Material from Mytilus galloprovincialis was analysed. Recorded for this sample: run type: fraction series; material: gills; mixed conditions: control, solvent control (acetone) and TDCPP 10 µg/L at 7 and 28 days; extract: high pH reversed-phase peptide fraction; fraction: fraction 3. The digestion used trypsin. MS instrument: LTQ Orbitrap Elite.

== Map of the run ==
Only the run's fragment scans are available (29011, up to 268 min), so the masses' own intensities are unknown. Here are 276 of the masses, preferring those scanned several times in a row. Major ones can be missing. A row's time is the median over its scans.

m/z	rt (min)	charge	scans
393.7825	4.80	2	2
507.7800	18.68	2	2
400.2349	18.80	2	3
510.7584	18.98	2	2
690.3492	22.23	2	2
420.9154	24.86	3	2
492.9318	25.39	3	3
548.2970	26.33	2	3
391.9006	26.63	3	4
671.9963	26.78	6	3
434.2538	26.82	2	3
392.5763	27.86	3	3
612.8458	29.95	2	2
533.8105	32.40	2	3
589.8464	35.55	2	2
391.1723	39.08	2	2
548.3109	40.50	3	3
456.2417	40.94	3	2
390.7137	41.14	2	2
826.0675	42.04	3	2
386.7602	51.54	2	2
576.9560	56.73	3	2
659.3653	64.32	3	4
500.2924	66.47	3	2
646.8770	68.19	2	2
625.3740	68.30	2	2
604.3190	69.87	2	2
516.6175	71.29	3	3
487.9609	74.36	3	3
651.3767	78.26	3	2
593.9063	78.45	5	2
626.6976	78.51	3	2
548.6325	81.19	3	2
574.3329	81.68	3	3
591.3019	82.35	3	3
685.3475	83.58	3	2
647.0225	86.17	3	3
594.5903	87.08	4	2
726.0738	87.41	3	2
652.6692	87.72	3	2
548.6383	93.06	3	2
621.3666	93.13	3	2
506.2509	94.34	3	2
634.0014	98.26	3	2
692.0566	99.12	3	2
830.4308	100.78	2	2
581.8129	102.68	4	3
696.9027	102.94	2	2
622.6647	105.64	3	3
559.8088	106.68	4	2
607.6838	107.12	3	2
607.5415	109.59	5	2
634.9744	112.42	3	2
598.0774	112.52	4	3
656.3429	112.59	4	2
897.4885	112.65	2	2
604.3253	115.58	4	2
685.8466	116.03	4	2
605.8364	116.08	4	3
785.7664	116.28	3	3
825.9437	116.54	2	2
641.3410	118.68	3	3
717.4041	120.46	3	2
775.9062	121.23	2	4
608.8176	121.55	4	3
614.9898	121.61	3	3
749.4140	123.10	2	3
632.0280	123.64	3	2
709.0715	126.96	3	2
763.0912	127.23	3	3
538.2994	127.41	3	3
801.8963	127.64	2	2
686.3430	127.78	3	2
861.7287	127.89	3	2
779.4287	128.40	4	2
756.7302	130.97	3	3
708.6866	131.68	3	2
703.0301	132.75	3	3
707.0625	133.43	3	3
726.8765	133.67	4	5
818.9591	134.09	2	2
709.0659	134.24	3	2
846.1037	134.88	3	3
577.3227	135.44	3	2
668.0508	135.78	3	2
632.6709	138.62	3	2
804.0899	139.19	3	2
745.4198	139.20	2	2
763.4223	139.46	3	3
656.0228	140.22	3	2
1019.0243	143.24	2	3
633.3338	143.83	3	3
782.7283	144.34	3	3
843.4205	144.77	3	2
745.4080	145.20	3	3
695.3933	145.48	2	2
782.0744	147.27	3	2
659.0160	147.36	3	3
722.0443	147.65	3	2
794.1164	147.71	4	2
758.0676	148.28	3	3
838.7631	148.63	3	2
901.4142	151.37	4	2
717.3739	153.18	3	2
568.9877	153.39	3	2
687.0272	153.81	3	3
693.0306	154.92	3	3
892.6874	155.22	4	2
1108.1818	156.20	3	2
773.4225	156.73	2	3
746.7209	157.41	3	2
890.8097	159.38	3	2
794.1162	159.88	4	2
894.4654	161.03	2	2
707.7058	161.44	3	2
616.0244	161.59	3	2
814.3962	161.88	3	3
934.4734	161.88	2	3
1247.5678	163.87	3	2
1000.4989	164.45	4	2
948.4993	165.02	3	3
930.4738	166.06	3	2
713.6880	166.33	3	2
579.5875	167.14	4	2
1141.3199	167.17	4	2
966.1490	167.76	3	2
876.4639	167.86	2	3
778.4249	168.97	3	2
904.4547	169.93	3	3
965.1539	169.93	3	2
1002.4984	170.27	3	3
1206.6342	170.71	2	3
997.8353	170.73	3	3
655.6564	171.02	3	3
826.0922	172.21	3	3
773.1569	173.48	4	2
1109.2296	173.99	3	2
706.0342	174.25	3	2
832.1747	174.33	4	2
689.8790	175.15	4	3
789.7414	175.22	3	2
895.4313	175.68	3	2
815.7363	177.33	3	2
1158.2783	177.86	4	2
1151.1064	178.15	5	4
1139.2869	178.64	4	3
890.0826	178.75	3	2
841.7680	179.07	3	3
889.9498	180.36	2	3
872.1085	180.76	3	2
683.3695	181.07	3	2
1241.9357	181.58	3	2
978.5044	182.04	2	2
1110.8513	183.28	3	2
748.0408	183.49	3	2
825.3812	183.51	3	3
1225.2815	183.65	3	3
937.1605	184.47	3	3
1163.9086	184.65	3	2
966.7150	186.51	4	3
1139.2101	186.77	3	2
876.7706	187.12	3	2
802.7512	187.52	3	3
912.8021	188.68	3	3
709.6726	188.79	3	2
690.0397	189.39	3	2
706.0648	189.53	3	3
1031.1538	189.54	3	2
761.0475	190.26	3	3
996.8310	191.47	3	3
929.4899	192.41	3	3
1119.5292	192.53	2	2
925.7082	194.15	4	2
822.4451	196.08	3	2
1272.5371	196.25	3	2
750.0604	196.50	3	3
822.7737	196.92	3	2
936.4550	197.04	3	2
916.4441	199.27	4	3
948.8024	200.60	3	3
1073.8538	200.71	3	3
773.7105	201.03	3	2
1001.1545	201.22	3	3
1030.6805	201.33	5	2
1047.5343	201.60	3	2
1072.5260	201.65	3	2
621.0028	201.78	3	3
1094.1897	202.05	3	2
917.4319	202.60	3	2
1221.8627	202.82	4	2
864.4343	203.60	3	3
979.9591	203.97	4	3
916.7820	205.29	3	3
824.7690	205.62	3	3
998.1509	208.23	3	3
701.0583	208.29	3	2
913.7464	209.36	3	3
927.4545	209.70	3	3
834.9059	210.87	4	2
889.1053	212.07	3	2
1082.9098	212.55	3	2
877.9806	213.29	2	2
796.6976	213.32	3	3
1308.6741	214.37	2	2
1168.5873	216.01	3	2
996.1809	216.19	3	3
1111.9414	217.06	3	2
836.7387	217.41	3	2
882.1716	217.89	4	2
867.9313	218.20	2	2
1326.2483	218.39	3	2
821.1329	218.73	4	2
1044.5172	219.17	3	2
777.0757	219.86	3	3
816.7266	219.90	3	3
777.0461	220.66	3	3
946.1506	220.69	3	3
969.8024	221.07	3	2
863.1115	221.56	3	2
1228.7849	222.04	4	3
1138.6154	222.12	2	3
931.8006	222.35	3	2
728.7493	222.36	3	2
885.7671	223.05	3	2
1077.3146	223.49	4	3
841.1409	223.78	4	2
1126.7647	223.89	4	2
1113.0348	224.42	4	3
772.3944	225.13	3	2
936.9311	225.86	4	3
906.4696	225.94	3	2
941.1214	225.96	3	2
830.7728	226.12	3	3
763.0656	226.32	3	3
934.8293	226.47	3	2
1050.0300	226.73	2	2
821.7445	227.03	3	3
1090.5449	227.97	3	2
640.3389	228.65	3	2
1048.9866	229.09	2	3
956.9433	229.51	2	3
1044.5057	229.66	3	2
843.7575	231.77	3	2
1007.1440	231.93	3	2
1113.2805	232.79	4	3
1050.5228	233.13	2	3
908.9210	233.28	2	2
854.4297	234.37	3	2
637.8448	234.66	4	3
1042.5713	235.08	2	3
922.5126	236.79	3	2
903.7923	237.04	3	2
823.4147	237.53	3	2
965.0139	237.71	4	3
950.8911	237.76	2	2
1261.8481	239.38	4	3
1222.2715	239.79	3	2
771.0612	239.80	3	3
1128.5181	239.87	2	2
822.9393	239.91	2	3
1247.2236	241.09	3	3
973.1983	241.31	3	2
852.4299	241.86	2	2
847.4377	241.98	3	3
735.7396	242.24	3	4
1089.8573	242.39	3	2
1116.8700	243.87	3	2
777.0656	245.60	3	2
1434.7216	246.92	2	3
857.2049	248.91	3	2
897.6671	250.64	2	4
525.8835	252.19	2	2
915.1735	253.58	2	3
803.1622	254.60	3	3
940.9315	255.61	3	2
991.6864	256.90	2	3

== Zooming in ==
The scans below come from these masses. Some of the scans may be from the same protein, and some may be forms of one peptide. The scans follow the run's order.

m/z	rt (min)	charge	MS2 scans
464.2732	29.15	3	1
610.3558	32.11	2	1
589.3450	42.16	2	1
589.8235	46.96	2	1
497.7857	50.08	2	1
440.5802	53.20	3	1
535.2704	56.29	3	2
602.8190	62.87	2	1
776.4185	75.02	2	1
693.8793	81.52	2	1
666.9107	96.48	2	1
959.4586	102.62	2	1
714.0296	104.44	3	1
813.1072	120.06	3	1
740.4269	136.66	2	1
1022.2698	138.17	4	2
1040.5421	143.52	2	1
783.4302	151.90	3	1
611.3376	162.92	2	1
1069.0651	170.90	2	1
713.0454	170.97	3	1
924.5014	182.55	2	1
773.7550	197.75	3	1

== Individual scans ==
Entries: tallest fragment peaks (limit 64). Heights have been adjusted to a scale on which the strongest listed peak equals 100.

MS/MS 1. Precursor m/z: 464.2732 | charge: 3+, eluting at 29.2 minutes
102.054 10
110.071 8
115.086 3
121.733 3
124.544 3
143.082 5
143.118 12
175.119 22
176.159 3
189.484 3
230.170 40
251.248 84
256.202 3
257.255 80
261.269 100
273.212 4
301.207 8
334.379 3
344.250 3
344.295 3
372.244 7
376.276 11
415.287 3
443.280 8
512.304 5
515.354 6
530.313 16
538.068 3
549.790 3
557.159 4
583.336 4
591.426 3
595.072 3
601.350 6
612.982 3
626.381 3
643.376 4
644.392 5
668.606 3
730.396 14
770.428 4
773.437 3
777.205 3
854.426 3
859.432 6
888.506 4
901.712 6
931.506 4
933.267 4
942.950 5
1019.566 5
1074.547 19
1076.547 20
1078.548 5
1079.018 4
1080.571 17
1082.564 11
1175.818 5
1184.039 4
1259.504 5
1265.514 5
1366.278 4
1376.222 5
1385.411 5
Call: (+229.16)-AAASAEEK(+229.16)R, 0.99
Protein: RNA-binding protein 25 (MGAL_10B064059, A0A8B6GAV0)
Explained peaks:
175.119 → y_1 +R
1019.566 → y_7
301.207 → b_1 +(+229.16)-A
372.244 → b_2 +A
443.280 → b_3 +A
530.313 → b_4 +S
601.350 → b_5 +A
730.396 → b_6 +E
859.432 → b_7 +E
515.354 → y_2-NH3
644.392 → y_3-NH3
773.437 → y_4-NH3
931.506 → y_6-NH3
512.304 → b_4-H2O
583.336 → b_5-H2O
273.212 → a_1
344.250 → a_2
415.287 → a_3
102.054 → imm E
230.170 → intact tag

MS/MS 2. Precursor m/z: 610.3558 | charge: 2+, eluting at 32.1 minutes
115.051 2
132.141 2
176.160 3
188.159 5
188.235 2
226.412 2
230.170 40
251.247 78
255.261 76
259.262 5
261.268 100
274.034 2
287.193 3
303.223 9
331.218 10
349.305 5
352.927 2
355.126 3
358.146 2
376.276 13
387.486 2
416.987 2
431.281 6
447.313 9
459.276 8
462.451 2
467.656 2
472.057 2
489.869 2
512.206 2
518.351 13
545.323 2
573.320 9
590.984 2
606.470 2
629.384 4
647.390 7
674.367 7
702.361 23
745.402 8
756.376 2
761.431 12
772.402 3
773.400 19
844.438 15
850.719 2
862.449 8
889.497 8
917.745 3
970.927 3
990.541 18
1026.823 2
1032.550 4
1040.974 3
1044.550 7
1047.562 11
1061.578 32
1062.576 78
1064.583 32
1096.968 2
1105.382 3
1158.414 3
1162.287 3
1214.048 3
Call: (+229.16)-TQNEAAK(+229.16), 0.99
Protein: VWFA domain-containing protein (MGAL_10B052808, A0A8B6CB10)
Explained peaks:
376.276 → y_1 +K(+229.16)
447.313 → y_2 +A
518.351 → y_3 +A
647.390 → y_4 +E
761.431 → y_5 +N
889.497 → y_6 +Q
331.218 → b_1 +(+229.16)-T
459.276 → b_2 +Q
573.320 → b_3 +N
702.361 → b_4 +E
773.400 → b_5 +A
844.438 → b_6 +A
629.384 → y_4-H2O
756.376 → b_5-NH3
303.223 → a_1
431.281 → a_2
545.323 → a_3
674.367 → a_4
745.402 → a_5
230.170 → intact tag

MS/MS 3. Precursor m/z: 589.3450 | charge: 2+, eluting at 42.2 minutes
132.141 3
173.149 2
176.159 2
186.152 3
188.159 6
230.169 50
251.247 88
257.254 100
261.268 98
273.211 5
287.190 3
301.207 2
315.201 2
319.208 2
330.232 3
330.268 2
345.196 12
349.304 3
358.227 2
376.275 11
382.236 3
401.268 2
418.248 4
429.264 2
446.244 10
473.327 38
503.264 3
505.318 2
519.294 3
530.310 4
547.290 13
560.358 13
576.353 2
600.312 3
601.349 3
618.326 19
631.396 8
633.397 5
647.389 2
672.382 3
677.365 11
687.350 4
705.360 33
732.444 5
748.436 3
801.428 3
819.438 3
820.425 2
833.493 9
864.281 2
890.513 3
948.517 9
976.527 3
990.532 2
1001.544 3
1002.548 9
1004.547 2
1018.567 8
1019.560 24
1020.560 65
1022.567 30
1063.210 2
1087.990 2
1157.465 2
Call: (+229.16)-DTTASPK(+229.16), 0.99
Protein: Protocadherin Fat 4 (MGAL_10B040811, A0A8B6CNR6)
Explained peaks:
376.275 → y_1 +K(+229.16)
473.327 → y_2 +P
560.358 → y_3 +S
631.396 → y_4 +A
732.444 → y_5 +T
833.493 → y_6 +T
345.196 → b_1 +(+229.16)-D
446.244 → b_2 +T
547.290 → b_3 +T
618.326 → b_4 +A
705.360 → b_5 +S
600.312 → b_4-H2O
687.350 → b_5-H2O
418.248 → a_2
519.294 → a_3
677.365 → a_5
230.169 → intact tag

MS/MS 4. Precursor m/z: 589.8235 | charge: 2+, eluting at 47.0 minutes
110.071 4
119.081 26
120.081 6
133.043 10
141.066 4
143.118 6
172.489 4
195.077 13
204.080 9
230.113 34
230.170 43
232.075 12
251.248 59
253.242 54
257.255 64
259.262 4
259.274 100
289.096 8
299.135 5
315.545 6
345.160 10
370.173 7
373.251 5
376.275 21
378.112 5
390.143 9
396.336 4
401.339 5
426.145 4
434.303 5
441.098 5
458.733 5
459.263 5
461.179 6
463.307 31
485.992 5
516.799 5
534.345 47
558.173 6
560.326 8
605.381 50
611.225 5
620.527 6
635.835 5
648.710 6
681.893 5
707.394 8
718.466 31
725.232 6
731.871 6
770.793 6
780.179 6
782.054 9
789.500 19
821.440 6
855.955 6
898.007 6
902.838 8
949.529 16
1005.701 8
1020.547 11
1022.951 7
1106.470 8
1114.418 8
Call: TQC(+57.02)ALAASK(+229.16), 0.99
Protein: Vacuolar protein sorting-associated protein 35 (MGAL_10B000338, A0A8B6DMH6)
Explained peaks:
376.275 → y_1 +K(+229.16)
463.307 → y_2 +S
534.345 → y_3 +A
605.381 → y_4 +A
718.466 → y_5 +L
789.500 → y_6 +A
949.529 → y_7 +C(+57.02)
230.113 → b_2 +TQ
390.143 → b_3 +C(+57.02)
461.179 → b_4 +A
345.160 → int(C(+57.02)AL)
133.043 → imm C(cam)
230.170 → intact tag

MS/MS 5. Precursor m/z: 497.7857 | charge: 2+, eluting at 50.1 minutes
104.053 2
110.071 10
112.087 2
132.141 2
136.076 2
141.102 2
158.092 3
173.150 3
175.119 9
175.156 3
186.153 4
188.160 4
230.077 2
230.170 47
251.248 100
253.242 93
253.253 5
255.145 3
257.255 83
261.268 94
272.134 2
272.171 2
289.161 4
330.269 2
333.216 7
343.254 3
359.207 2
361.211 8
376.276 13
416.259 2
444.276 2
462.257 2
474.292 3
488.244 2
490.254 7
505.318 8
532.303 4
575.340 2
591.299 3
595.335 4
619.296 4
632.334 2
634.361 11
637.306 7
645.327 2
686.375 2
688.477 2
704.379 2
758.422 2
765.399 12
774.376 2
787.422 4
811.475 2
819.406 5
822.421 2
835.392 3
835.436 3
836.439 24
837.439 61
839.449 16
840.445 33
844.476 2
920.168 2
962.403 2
Call: no confident match

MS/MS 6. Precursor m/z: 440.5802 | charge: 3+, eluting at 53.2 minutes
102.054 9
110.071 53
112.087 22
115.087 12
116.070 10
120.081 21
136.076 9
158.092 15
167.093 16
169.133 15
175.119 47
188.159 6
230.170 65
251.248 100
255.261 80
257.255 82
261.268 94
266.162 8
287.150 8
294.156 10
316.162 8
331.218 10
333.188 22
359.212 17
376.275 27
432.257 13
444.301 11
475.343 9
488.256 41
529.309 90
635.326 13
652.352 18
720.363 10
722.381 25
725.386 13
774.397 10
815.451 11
Call: (+229.16)-EEFRPVASR, 0.98
Protein: Dynein heavy chain, axonemal (MGAL_10B085544, A0A8B6FT09)
Explained peaks:
175.119 → y_1 +R
333.188 → y_3 +AS
432.257 → y_4 +V
529.309 → y_5 +P
359.212 → b_1 +(+229.16)-E
488.256 → b_2 +E
635.326 → b_3 +F
158.092 → y_1-NH3
316.162 → y_3-NH3
815.451 → y_7-NH3
774.397 → b_4-NH3
331.218 → a_1
102.054 → imm E
112.087 → imm R-NH3
120.081 → imm F
230.170 → intact tag

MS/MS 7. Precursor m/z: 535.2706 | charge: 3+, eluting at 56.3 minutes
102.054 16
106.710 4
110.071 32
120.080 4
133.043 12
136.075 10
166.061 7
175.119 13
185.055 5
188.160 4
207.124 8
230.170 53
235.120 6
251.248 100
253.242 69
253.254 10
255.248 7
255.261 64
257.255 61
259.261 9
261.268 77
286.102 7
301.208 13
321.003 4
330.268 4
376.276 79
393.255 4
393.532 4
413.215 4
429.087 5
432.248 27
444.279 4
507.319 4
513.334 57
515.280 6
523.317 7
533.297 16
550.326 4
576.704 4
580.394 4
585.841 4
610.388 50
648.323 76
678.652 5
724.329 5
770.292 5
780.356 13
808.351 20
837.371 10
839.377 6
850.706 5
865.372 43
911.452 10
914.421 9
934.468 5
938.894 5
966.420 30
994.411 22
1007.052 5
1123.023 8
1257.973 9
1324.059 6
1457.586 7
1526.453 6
Call: (+229.16)-AMTDC(+57.02)GEPHK(+229.16), 0.99
Protein: Dynein heavy chain, axonemal (MGAL_10B085544, A0A8B6FT09)
Explained peaks:
376.276 → y_1 +K(+229.16)
513.334 → y_2 +H
610.388 → y_3 +P
301.208 → b_1 +(+229.16)-A
432.248 → b_2 +M
533.297 → b_3 +T
648.323 → b_4 +D
808.351 → b_5 +C(+57.02)
865.372 → b_6 +G
994.411 → b_7 +E
515.280 → b_3-H2O
780.356 → a_5
966.420 → a_7
102.054 → imm E
110.071 → imm H
133.043 → imm C(cam)
230.170 → intact tag

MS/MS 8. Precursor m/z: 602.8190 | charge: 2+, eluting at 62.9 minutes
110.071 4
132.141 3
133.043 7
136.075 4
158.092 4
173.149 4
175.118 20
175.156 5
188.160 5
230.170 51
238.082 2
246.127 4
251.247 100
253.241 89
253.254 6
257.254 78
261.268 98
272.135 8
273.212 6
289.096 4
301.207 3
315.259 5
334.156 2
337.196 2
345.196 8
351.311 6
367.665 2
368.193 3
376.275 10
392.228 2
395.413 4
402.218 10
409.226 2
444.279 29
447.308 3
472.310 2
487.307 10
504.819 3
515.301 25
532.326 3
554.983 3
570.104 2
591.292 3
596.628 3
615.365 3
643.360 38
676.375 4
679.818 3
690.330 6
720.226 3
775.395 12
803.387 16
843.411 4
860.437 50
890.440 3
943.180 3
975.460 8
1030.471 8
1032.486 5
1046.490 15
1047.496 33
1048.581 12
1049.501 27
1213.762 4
Call: (+229.16)-DGIQC(+57.02)INR, 0.98
Protein: Uncharacterized protein (MGAL_10B077682, A0A8B6BZV6)
Explained peaks:
175.118 → y_1 +R
690.330 → y_5
860.437 → y_7 +GI
345.196 → b_1 +(+229.16)-D
402.218 → b_2 +G
515.301 → b_3 +I
643.360 → b_4 +Q
803.387 → b_5 +C(+57.02)
158.092 → y_1-NH3
272.135 → y_2-NH3
843.411 → y_7-NH3
487.307 → a_3
615.365 → a_4
775.395 → a_5
133.043 → imm C(cam)
230.170 → intact tag

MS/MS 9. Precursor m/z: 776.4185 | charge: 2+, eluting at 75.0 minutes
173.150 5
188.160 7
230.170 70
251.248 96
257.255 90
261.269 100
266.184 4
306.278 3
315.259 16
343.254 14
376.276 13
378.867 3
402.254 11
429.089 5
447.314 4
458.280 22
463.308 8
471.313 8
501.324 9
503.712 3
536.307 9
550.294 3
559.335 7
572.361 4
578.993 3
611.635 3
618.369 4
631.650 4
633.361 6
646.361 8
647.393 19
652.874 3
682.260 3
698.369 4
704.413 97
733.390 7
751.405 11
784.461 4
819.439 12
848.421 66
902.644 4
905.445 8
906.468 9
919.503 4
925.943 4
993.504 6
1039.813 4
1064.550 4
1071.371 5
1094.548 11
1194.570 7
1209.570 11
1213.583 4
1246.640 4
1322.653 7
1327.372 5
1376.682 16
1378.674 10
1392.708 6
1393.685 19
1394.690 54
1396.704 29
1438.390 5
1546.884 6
Call: (+229.16)-LDTSSN(+0.98)GPSSK(+229.16), 0.99
Protein: Microtubule-associated protein 1 (MGAL_10B001951, A0A8B6FCP0)
Explained peaks:
376.276 → y_1 +K(+229.16)
463.308 → y_2 +S
647.393 → y_4 +PS
704.413 → y_5 +G
819.439 → y_6 +N(+0.98)
906.468 → y_7 +S
993.504 → y_8 +S
1094.548 → y_9 +T
1209.570 → y_10 +D
343.254 → b_1 +(+229.16)-L
458.280 → b_2 +D
646.361 → b_4 +TS
733.390 → b_5 +S
848.421 → b_6 +N(+0.98)
905.445 → b_7 +G
315.259 → a_1
618.369 → a_4
230.170 → intact tag

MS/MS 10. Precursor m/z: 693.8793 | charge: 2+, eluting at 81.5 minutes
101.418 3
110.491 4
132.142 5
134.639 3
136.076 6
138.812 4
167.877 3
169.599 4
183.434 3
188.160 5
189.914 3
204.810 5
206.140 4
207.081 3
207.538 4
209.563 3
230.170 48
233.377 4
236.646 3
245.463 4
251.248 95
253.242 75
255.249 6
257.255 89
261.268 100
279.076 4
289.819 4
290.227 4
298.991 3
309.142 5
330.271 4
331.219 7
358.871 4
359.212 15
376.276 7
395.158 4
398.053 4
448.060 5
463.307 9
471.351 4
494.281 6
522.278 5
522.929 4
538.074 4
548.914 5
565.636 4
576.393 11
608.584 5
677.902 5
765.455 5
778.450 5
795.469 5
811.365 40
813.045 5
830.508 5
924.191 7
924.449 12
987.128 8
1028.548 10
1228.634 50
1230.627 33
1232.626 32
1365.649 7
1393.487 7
Call: (+229.16)-EYSSDLSK(+229.16), 0.98
Protein: RNA-binding protein 25 (MGAL_10B064059, A0A8B6GAV0)
Explained peaks:
376.276 → y_1 +K(+229.16)
463.307 → y_2 +S
576.393 → y_3 +L
778.450 → y_5 +SD
1028.548 → y_7 +YS
359.212 → b_1 +(+229.16)-E
522.278 → b_2 +Y
811.365 → b_5 +SSD
924.449 → b_6 +L
331.219 → a_1
494.281 → a_2
136.076 → imm Y
230.170 → intact tag

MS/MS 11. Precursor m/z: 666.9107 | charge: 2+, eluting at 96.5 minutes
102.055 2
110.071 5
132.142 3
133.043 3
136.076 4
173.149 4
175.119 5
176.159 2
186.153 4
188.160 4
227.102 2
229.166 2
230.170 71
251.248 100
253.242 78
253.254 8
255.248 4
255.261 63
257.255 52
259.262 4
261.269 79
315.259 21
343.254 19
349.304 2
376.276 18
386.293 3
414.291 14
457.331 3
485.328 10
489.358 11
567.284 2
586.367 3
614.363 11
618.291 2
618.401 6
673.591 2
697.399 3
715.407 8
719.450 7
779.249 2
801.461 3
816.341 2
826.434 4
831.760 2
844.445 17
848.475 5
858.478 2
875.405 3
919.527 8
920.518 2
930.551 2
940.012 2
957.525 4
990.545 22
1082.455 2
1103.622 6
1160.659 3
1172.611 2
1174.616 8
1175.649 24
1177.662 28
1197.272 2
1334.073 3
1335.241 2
Call: (+229.16)-IAAETEIK(+229.16), 0.99
Protein: Dynein heavy chain, axonemal (MGAL_10B085544, A0A8B6FT09)
Explained peaks:
376.276 → y_1 +K(+229.16)
489.358 → y_2 +I
618.401 → y_3 +E
719.450 → y_4 +T
919.527 → y_6 +AE
343.254 → b_1 +(+229.16)-I
414.291 → b_2 +A
485.328 → b_3 +A
614.363 → b_4 +E
715.407 → b_5 +T
697.399 → b_5-H2O
315.259 → a_1
386.293 → a_2
457.331 → a_3
102.055 → imm E
230.170 → intact tag

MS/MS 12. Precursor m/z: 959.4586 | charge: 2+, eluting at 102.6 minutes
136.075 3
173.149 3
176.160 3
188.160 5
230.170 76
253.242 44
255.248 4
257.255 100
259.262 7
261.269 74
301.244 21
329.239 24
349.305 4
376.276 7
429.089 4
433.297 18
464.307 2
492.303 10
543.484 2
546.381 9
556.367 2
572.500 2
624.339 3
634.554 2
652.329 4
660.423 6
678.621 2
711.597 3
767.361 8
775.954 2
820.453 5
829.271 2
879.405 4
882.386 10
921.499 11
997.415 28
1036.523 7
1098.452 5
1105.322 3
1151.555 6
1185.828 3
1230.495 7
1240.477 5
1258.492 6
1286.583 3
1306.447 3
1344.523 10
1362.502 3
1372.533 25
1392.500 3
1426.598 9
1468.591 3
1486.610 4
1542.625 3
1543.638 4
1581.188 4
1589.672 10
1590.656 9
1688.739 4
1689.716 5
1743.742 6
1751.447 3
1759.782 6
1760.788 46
Call: (+229.16)-VYC(+57.02)DDDTC(+57.02)NLGK(+229.16), 0.99
Protein: Putative C1q domain containing protein MgC1q5 (MgC1q5, F0V442)
Explained peaks:
376.276 → y_1 +K(+229.16)
433.297 → y_2 +G
546.381 → y_3 +L
660.423 → y_4 +N
820.453 → y_5 +C(+57.02)
921.499 → y_6 +T
1036.523 → y_7 +D
1151.555 → y_8 +D
1426.598 → y_10 +C(+57.02)D
1589.672 → y_11 +Y
329.239 → b_1 +(+229.16)-V
492.303 → b_2 +Y
652.329 → b_3 +C(+57.02)
767.361 → b_4 +D
882.386 → b_5 +D
997.415 → b_6 +D
1098.452 → b_7 +T
1258.492 → b_8 +C(+57.02)
1372.533 → b_9 +N
1542.625 → b_11 +LG
1240.477 → b_8-H2O
1468.591 → b_10-NH3
301.244 → a_1
464.307 → a_2
624.339 → a_3
1230.495 → a_8
136.075 → imm Y
230.170 → intact tag
1543.638 → b_11 isotope

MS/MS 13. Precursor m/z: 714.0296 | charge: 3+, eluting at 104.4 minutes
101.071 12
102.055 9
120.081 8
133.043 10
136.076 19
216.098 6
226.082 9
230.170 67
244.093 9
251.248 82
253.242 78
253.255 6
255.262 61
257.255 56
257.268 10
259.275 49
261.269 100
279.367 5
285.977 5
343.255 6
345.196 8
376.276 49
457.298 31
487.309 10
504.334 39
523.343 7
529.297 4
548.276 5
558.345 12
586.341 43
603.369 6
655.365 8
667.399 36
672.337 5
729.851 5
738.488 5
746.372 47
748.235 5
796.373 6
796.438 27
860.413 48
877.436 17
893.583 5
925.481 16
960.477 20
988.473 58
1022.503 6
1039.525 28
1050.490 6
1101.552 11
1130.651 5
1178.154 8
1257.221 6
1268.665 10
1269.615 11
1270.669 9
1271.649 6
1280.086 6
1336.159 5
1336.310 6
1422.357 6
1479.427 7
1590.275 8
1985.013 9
Call: (+229.16)-LNEC(+57.02)NQLNEEYQK(+229.16), 0.99
Protein: Dynein heavy chain, axonemal (MGAL_10B085544, A0A8B6FT09)
Explained peaks:
376.276 → y_1 +K(+229.16)
504.334 → y_2 +Q
667.399 → y_3 +Y
796.438 → y_4 +E
925.481 → y_5 +E
1039.525 → y_6 +N
343.255 → b_1 +(+229.16)-L
457.298 → b_2 +N
586.341 → b_3 +E
746.372 → b_4 +C(+57.02)
860.413 → b_5 +N
988.473 → b_6 +Q
1101.552 → b_7 +L
487.309 → y_2-NH3
1022.503 → y_6-NH3
558.345 → a_3
960.477 → a_6
101.071 → imm Q
102.055 → imm E
133.043 → imm C(cam)
136.076 → imm Y
230.170 → intact tag

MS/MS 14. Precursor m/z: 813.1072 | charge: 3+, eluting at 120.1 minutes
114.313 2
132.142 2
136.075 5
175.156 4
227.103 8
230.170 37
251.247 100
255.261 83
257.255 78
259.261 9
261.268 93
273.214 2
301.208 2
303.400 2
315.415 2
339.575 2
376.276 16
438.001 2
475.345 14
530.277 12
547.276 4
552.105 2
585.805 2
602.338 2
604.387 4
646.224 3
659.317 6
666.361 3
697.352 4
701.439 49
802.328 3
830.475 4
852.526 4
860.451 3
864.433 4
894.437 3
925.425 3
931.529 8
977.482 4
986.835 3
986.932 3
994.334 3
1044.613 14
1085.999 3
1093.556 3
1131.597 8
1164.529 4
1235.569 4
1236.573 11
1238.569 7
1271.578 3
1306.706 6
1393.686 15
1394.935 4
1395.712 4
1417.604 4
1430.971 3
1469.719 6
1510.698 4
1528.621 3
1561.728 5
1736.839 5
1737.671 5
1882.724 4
Call: (+229.16)-GQDEK(+229.16)DFDLTEPEVK(+229.16), 0.99
Protein: Microtubule-associated protein 1 (MGAL_10B001951, A0A8B6FCP0)
Explained peaks:
376.276 → y_1 +K(+229.16)
475.345 → y_2 +V
604.387 → y_3 +E
701.439 → y_4 +P
830.475 → y_5 +E
931.529 → y_6 +T
1044.613 → y_7 +L
1306.706 → y_9 +FD
530.277 → b_3 +(+229.16)-GQD
659.317 → b_4 +E
1131.597 → b_6 +K(+229.16)D
1393.686 → b_8 +FD
697.352 → b_8++
602.338 → int(DEK(+229.16))
230.170 → intact tag

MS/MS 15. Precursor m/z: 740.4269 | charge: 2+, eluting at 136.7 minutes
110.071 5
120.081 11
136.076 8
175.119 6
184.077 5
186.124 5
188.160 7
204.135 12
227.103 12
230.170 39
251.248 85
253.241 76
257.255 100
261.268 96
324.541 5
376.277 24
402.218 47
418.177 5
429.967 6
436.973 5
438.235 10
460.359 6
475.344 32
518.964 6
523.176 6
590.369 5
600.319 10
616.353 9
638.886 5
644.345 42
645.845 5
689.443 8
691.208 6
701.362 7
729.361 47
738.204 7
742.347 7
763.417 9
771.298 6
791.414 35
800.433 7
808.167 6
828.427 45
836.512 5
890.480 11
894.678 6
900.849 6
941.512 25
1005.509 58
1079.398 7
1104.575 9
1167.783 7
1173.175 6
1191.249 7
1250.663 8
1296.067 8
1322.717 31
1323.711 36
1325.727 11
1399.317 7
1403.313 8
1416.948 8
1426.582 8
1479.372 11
Call: (+229.16)-GDIEFVDVK(+229.16), 0.99
Protein: Neuronal cell adhesion molecule (MGAL_10B030558, A0A8B6CI58)
Explained peaks:
376.277 → y_1 +K(+229.16)
475.344 → y_2 +V
590.369 → y_3 +D
689.443 → y_4 +V
836.512 → y_5 +F
402.218 → b_2 +(+229.16)-GD
644.345 → b_4 +IE
791.414 → b_5 +F
890.480 → b_6 +V
1005.509 → b_7 +D
1104.575 → b_8 +V
616.353 → a_4
763.417 → a_5
120.081 → imm F
230.170 → intact tag

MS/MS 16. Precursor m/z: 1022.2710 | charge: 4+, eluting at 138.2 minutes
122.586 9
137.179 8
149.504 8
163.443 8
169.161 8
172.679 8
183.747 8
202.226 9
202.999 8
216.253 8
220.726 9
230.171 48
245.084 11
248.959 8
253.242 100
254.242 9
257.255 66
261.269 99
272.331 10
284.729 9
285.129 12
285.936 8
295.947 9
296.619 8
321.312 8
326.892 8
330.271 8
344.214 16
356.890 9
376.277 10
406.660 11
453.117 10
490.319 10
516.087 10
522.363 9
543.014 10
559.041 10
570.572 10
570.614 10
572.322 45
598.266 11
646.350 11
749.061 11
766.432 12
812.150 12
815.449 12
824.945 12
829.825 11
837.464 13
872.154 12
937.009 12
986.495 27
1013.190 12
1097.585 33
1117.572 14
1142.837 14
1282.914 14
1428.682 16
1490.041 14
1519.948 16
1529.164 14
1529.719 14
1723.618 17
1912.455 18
Call: (+229.16)-NLDGLEDNK(+229.16)GQLDEEK(+229.16)GDDESPYAFENK(+229.16), 0.90
Protein: Microtubule-associated protein 1 (MGAL_10B001951, A0A8B6FCP0)
Explained peaks:
376.277 → y_1 +K(+229.16)
490.319 → y_2 +N
766.432 → y_4 +FE
837.464 → y_5 +A
1097.585 → y_7 +PY
1428.682 → y_10 +DES
344.214 → b_1 +(+229.16)-N
572.322 → b_3 +LD
986.495 → b_7
230.171 → intact tag

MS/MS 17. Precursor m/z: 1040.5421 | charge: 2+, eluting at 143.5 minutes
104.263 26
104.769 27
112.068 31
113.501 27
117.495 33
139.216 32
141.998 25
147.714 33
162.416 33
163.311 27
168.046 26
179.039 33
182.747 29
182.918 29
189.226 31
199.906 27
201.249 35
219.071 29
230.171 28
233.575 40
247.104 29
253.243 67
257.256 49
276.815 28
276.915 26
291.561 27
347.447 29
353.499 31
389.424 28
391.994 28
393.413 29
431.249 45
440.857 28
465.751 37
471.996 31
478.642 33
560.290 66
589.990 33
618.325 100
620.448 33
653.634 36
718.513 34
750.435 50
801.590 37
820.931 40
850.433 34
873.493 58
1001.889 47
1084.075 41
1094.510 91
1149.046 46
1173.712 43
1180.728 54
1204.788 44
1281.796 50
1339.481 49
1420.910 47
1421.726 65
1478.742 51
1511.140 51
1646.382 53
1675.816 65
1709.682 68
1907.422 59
Call: (+229.16)-NSEVTLIPTYDNDTLR, 0.90
Protein: Microtubule-associated protein 1 (MGAL_10B001951, A0A8B6FCP0)
Explained peaks:
618.325 → y_5
1094.510 → y_9
1421.726 → y_12 +TLI
431.249 → b_2 +(+229.16)-NS
560.290 → b_3 +E
873.493 → b_6 +VTL
230.171 → intact tag

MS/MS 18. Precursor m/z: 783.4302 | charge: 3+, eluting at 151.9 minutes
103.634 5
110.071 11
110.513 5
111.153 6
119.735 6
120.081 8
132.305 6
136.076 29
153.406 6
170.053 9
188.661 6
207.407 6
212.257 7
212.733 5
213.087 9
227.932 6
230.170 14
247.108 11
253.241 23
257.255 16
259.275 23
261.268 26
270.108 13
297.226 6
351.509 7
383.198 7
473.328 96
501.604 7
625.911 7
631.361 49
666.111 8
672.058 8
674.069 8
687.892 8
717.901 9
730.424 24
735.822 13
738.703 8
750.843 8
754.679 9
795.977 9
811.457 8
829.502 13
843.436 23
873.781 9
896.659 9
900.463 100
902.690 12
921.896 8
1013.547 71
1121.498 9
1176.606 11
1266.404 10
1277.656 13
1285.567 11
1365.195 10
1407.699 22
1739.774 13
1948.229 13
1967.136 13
Call: (+229.16)-AQTTPDGIYTEIVEQPK(+229.16), 0.99
Protein: RHD domain-containing protein (MGAL_10B092256A, A0A8B6BWC1)
Explained peaks:
473.328 → y_2 +PK(+229.16)
730.424 → y_4 +EQ
829.502 → y_5 +V
631.361 → b_4
843.436 → b_6 +PD
900.463 → b_7 +G
1013.547 → b_8 +I
1176.606 → b_9 +Y
1277.656 → b_10 +T
213.087 → int(PD)
270.108 → int(PDG)
136.076 → imm Y
230.170 → intact tag

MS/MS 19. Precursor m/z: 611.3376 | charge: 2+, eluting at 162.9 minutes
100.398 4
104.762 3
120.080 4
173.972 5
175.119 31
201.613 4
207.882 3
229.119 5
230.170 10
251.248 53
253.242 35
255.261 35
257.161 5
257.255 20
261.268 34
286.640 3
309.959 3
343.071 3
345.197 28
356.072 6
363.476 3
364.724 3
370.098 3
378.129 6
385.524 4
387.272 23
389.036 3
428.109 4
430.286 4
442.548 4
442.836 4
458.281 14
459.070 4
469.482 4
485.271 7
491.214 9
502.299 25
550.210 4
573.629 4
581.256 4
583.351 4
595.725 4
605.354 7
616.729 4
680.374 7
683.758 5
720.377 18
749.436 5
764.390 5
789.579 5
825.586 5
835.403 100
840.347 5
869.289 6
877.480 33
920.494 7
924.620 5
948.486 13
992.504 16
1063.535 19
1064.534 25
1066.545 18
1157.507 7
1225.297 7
Call: (+229.16)-DIFDDLVR, 0.99
Protein: Dynein heavy chain, axonemal (MGAL_10B085544, A0A8B6FT09)
Explained peaks:
175.119 → y_1 +R
387.272 → y_3 +LV
502.299 → y_4 +D
764.390 → y_6 +FD
877.480 → y_7 +I
345.197 → b_1 +(+229.16)-D
458.281 → b_2 +I
605.354 → b_3 +F
720.377 → b_4 +D
835.403 → b_5 +D
948.486 → b_6 +L
257.161 → y_2-NH3
485.271 → y_4-NH3
430.286 → a_2
920.494 → a_6
229.119 → int(DL)
378.129 → int(FDD)
491.214 → int(IFDD)
120.080 → imm F
230.170 → intact tag

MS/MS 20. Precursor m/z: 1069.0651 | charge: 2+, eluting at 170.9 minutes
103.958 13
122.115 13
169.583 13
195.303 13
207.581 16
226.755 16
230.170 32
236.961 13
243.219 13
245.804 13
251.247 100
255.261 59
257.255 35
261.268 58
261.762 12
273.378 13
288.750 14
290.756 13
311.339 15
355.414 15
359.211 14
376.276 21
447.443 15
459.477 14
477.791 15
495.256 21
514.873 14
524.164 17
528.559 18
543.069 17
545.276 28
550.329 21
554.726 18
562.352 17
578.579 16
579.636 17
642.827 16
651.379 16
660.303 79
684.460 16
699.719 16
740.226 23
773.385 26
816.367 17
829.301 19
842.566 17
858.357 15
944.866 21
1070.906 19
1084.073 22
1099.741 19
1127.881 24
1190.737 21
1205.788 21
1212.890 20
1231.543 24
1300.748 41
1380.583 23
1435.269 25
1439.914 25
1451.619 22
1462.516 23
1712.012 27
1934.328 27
Call: (+229.16)-EADDIGPTAELAYWK(+229.16), 0.90
Protein: Dynein heavy chain, axonemal (MGAL_10B085544, A0A8B6FT09)
Explained peaks:
376.276 → y_1 +K(+229.16)
562.352 → y_2 +W
359.211 → b_1 +(+229.16)-E
545.276 → b_3 +AD
660.303 → b_4 +D
773.385 → b_5 +I
230.170 → intact tag

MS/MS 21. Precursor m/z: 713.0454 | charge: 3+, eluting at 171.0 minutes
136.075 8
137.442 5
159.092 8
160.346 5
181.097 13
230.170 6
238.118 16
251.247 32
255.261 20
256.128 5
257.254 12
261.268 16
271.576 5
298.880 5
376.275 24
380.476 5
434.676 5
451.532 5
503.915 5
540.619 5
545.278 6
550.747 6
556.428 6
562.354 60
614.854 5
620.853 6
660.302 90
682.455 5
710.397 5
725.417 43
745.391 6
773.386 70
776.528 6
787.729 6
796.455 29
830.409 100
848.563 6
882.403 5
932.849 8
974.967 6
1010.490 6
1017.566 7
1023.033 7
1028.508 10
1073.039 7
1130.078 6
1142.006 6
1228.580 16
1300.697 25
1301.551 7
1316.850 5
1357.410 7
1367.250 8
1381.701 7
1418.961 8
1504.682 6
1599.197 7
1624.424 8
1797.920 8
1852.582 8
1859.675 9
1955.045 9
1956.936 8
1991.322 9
The same neutral mass as scan 20, at another charge and at about the same time. The peaks in common include scan 20's b_3, b_4, b_5, y_1 and y_2.
Call: (+229.16)-EADDIGPTAELAYWK(+229.16), 0.99
Protein: Dynein heavy chain, axonemal (MGAL_10B085544, A0A8B6FT09)
Explained peaks:
376.275 → y_1 +K(+229.16)
562.354 → y_2 +W
725.417 → y_3 +Y
796.455 → y_4 +A
545.278 → b_3 +(+229.16)-EAD
660.302 → b_4 +D
773.386 → b_5 +I
830.409 → b_6 +G
1028.508 → b_8 +PT
1228.580 → b_10 +AE
1010.490 → b_8-H2O
745.391 → a_5
238.118 → int(GPT-H2O)
256.128 → int(GPT)
136.075 → imm Y
159.092 → imm W
230.170 → intact tag

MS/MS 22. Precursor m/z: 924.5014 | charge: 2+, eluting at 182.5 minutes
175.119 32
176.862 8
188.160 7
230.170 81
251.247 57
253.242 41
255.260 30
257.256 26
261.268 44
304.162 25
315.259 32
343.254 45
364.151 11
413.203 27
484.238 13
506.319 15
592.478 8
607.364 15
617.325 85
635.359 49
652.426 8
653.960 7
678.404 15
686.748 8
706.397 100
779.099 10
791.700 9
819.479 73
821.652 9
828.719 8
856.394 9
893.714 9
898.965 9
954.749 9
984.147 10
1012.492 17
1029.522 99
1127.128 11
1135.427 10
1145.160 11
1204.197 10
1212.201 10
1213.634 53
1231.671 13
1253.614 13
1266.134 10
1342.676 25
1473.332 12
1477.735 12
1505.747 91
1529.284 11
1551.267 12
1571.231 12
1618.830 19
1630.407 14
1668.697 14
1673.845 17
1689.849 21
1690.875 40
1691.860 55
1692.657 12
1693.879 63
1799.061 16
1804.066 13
Call: (+229.16)-IYEAIPSLDALEER, 0.99
Protein: Dynein heavy chain, axonemal (MGAL_10B085544, A0A8B6FT09)
Explained peaks:
175.119 → y_1 +R
304.162 → y_2 +E
617.325 → y_5 +ALE
1029.522 → y_9
1213.634 → y_11 +AI
1342.676 → y_12 +E
1505.747 → y_13 +Y
343.254 → b_1 +(+229.16)-I
506.319 → b_2 +Y
635.359 → b_3 +E
706.397 → b_4 +A
819.479 → b_5 +I
1231.671 → b_9
1012.492 → y_9-NH3
315.259 → a_1
607.364 → a_3
678.404 → a_4
364.151 → int(YEA)
413.203 → int(PSLD)
484.238 → int(PSLDA)
230.170 → intact tag

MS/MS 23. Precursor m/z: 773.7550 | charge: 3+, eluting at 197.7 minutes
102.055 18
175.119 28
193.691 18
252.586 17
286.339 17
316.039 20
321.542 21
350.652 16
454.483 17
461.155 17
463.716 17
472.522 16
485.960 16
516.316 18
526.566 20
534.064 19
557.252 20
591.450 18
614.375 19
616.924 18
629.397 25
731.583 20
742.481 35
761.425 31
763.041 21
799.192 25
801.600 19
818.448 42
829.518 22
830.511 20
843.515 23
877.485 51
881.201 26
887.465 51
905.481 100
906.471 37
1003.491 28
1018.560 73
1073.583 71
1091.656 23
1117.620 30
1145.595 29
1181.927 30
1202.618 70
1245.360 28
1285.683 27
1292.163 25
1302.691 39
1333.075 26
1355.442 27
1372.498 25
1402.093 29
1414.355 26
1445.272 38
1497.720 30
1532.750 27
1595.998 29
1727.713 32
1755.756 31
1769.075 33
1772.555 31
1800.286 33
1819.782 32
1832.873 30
Call: (+229.16)-LTSTEGSLVEDESLIEVLR, 0.99
Protein: Dynein heavy chain, axonemal (MGAL_10B085544, A0A8B6FT09)
Explained peaks:
175.119 → y_1 +R
516.316 → y_4 +EVL
629.397 → y_5 +I
742.481 → y_6 +L
829.518 → y_7 +S
1073.583 → y_9 +DE
1202.618 → y_10 +E
761.425 → b_5
818.448 → b_6 +G
905.481 → b_7 +S
1018.560 → b_8 +L
1117.620 → b_9 +V
614.375 → b_4-H2O
887.465 → b_7-H2O
877.485 → a_7
461.155 → int(EDES)
102.055 → imm E

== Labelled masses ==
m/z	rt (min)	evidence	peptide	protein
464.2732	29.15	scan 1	(+229.16)-AAASAEEK(+229.16)R	RNA-binding protein 25 (A0A8B6GAV0)
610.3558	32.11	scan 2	(+229.16)-TQNEAAK(+229.16)	VWFA domain-containing protein (A0A8B6CB10)
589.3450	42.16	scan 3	(+229.16)-DTTASPK(+229.16)	Protocadherin Fat 4 (A0A8B6CNR6)
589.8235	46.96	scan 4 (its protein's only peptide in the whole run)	TQC(+57.02)ALAASK(+229.16)	Vacuolar protein sorting-associated protein 35 (A0A8B6DMH6) (rests on one peptide)
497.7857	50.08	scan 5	unknown	-
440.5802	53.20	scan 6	(+229.16)-EEFRPVASR	Dynein heavy chain, axonemal (A0A8B6FT09)
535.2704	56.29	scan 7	(+229.16)-AMTDC(+57.02)GEPHK(+229.16)	Dynein heavy chain, axonemal (A0A8B6FT09)
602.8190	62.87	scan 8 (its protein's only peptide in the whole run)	(+229.16)-DGIQC(+57.02)INR	Uncharacterized protein (A0A8B6BZV6) (rests on one peptide)
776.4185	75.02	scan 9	(+229.16)-LDTSSN(+0.98)GPSSK(+229.16)	Microtubule-associated protein 1 (A0A8B6FCP0)
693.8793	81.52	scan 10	(+229.16)-EYSSDLSK(+229.16)	RNA-binding protein 25 (A0A8B6GAV0)
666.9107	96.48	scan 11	(+229.16)-IAAETEIK(+229.16)	Dynein heavy chain, axonemal (A0A8B6FT09)
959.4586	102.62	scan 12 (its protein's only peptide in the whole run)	(+229.16)-VYC(+57.02)DDDTC(+57.02)NLGK(+229.16)	MgC1q5 (rests on one peptide)
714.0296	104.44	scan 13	(+229.16)-LNEC(+57.02)NQLNEEYQK(+229.16)	Dynein heavy chain, axonemal (A0A8B6FT09)
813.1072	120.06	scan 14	(+229.16)-GQDEK(+229.16)DFDLTEPEVK(+229.16)	Microtubule-associated protein 1 (A0A8B6FCP0)
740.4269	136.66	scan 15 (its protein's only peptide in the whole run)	(+229.16)-GDIEFVDVK(+229.16)	Neuronal cell adhesion molecule (A0A8B6CI58) (rests on one peptide)
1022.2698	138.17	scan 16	(+229.16)-NLDGLEDNK(+229.16)GQLDEEK(+229.16)GDDESPYAFENK(+229.16)	Microtubule-associated protein 1 (A0A8B6FCP0)
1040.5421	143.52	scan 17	(+229.16)-NSEVTLIPTYDNDTLR	Microtubule-associated protein 1 (A0A8B6FCP0)
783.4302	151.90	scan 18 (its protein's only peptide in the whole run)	(+229.16)-AQTTPDGIYTEIVEQPK(+229.16)	RHD domain-containing protein (A0A8B6BWC1) (rests on one peptide)
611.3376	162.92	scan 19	(+229.16)-DIFDDLVR	Dynein heavy chain, axonemal (A0A8B6FT09)
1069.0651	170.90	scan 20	(+229.16)-EADDIGPTAELAYWK(+229.16)	Dynein heavy chain, axonemal (A0A8B6FT09)
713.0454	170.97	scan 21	(+229.16)-EADDIGPTAELAYWK(+229.16)	Dynein heavy chain, axonemal (A0A8B6FT09)
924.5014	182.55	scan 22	(+229.16)-IYEAIPSLDALEER	Dynein heavy chain, axonemal (A0A8B6FT09)
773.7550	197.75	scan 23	(+229.16)-LTSTEGSLVEDESLIEVLR	Dynein heavy chain, axonemal (A0A8B6FT09)

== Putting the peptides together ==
- Scans 1 and 10: 2 peptides of RNA-binding protein 25 (MGAL_10B064059, A0A8B6GAV0). These scans cover residues 238-245 and 674-682 of its 790 residues.
- Scans 6, 7, 11, 13, 19, 20, 21, 22 and 23: 8 peptides of Dynein heavy chain, axonemal (MGAL_10B085544, A0A8B6FT09). These scans cover residues 337-351, 491-503, 1911-1918, 2291-2300, 2905-2918, 3777-3795, 3810-3817 and 3823-3831 of its 4635 residues.
- Scans 9, 14, 16 and 17: 4 peptides of Microtubule-associated protein 1 (MGAL_10B001951, A0A8B6FCP0). These scans cover residues 1025-1052, 1084-1098, 1357-1367 and 1472-1487 of its 1529 residues.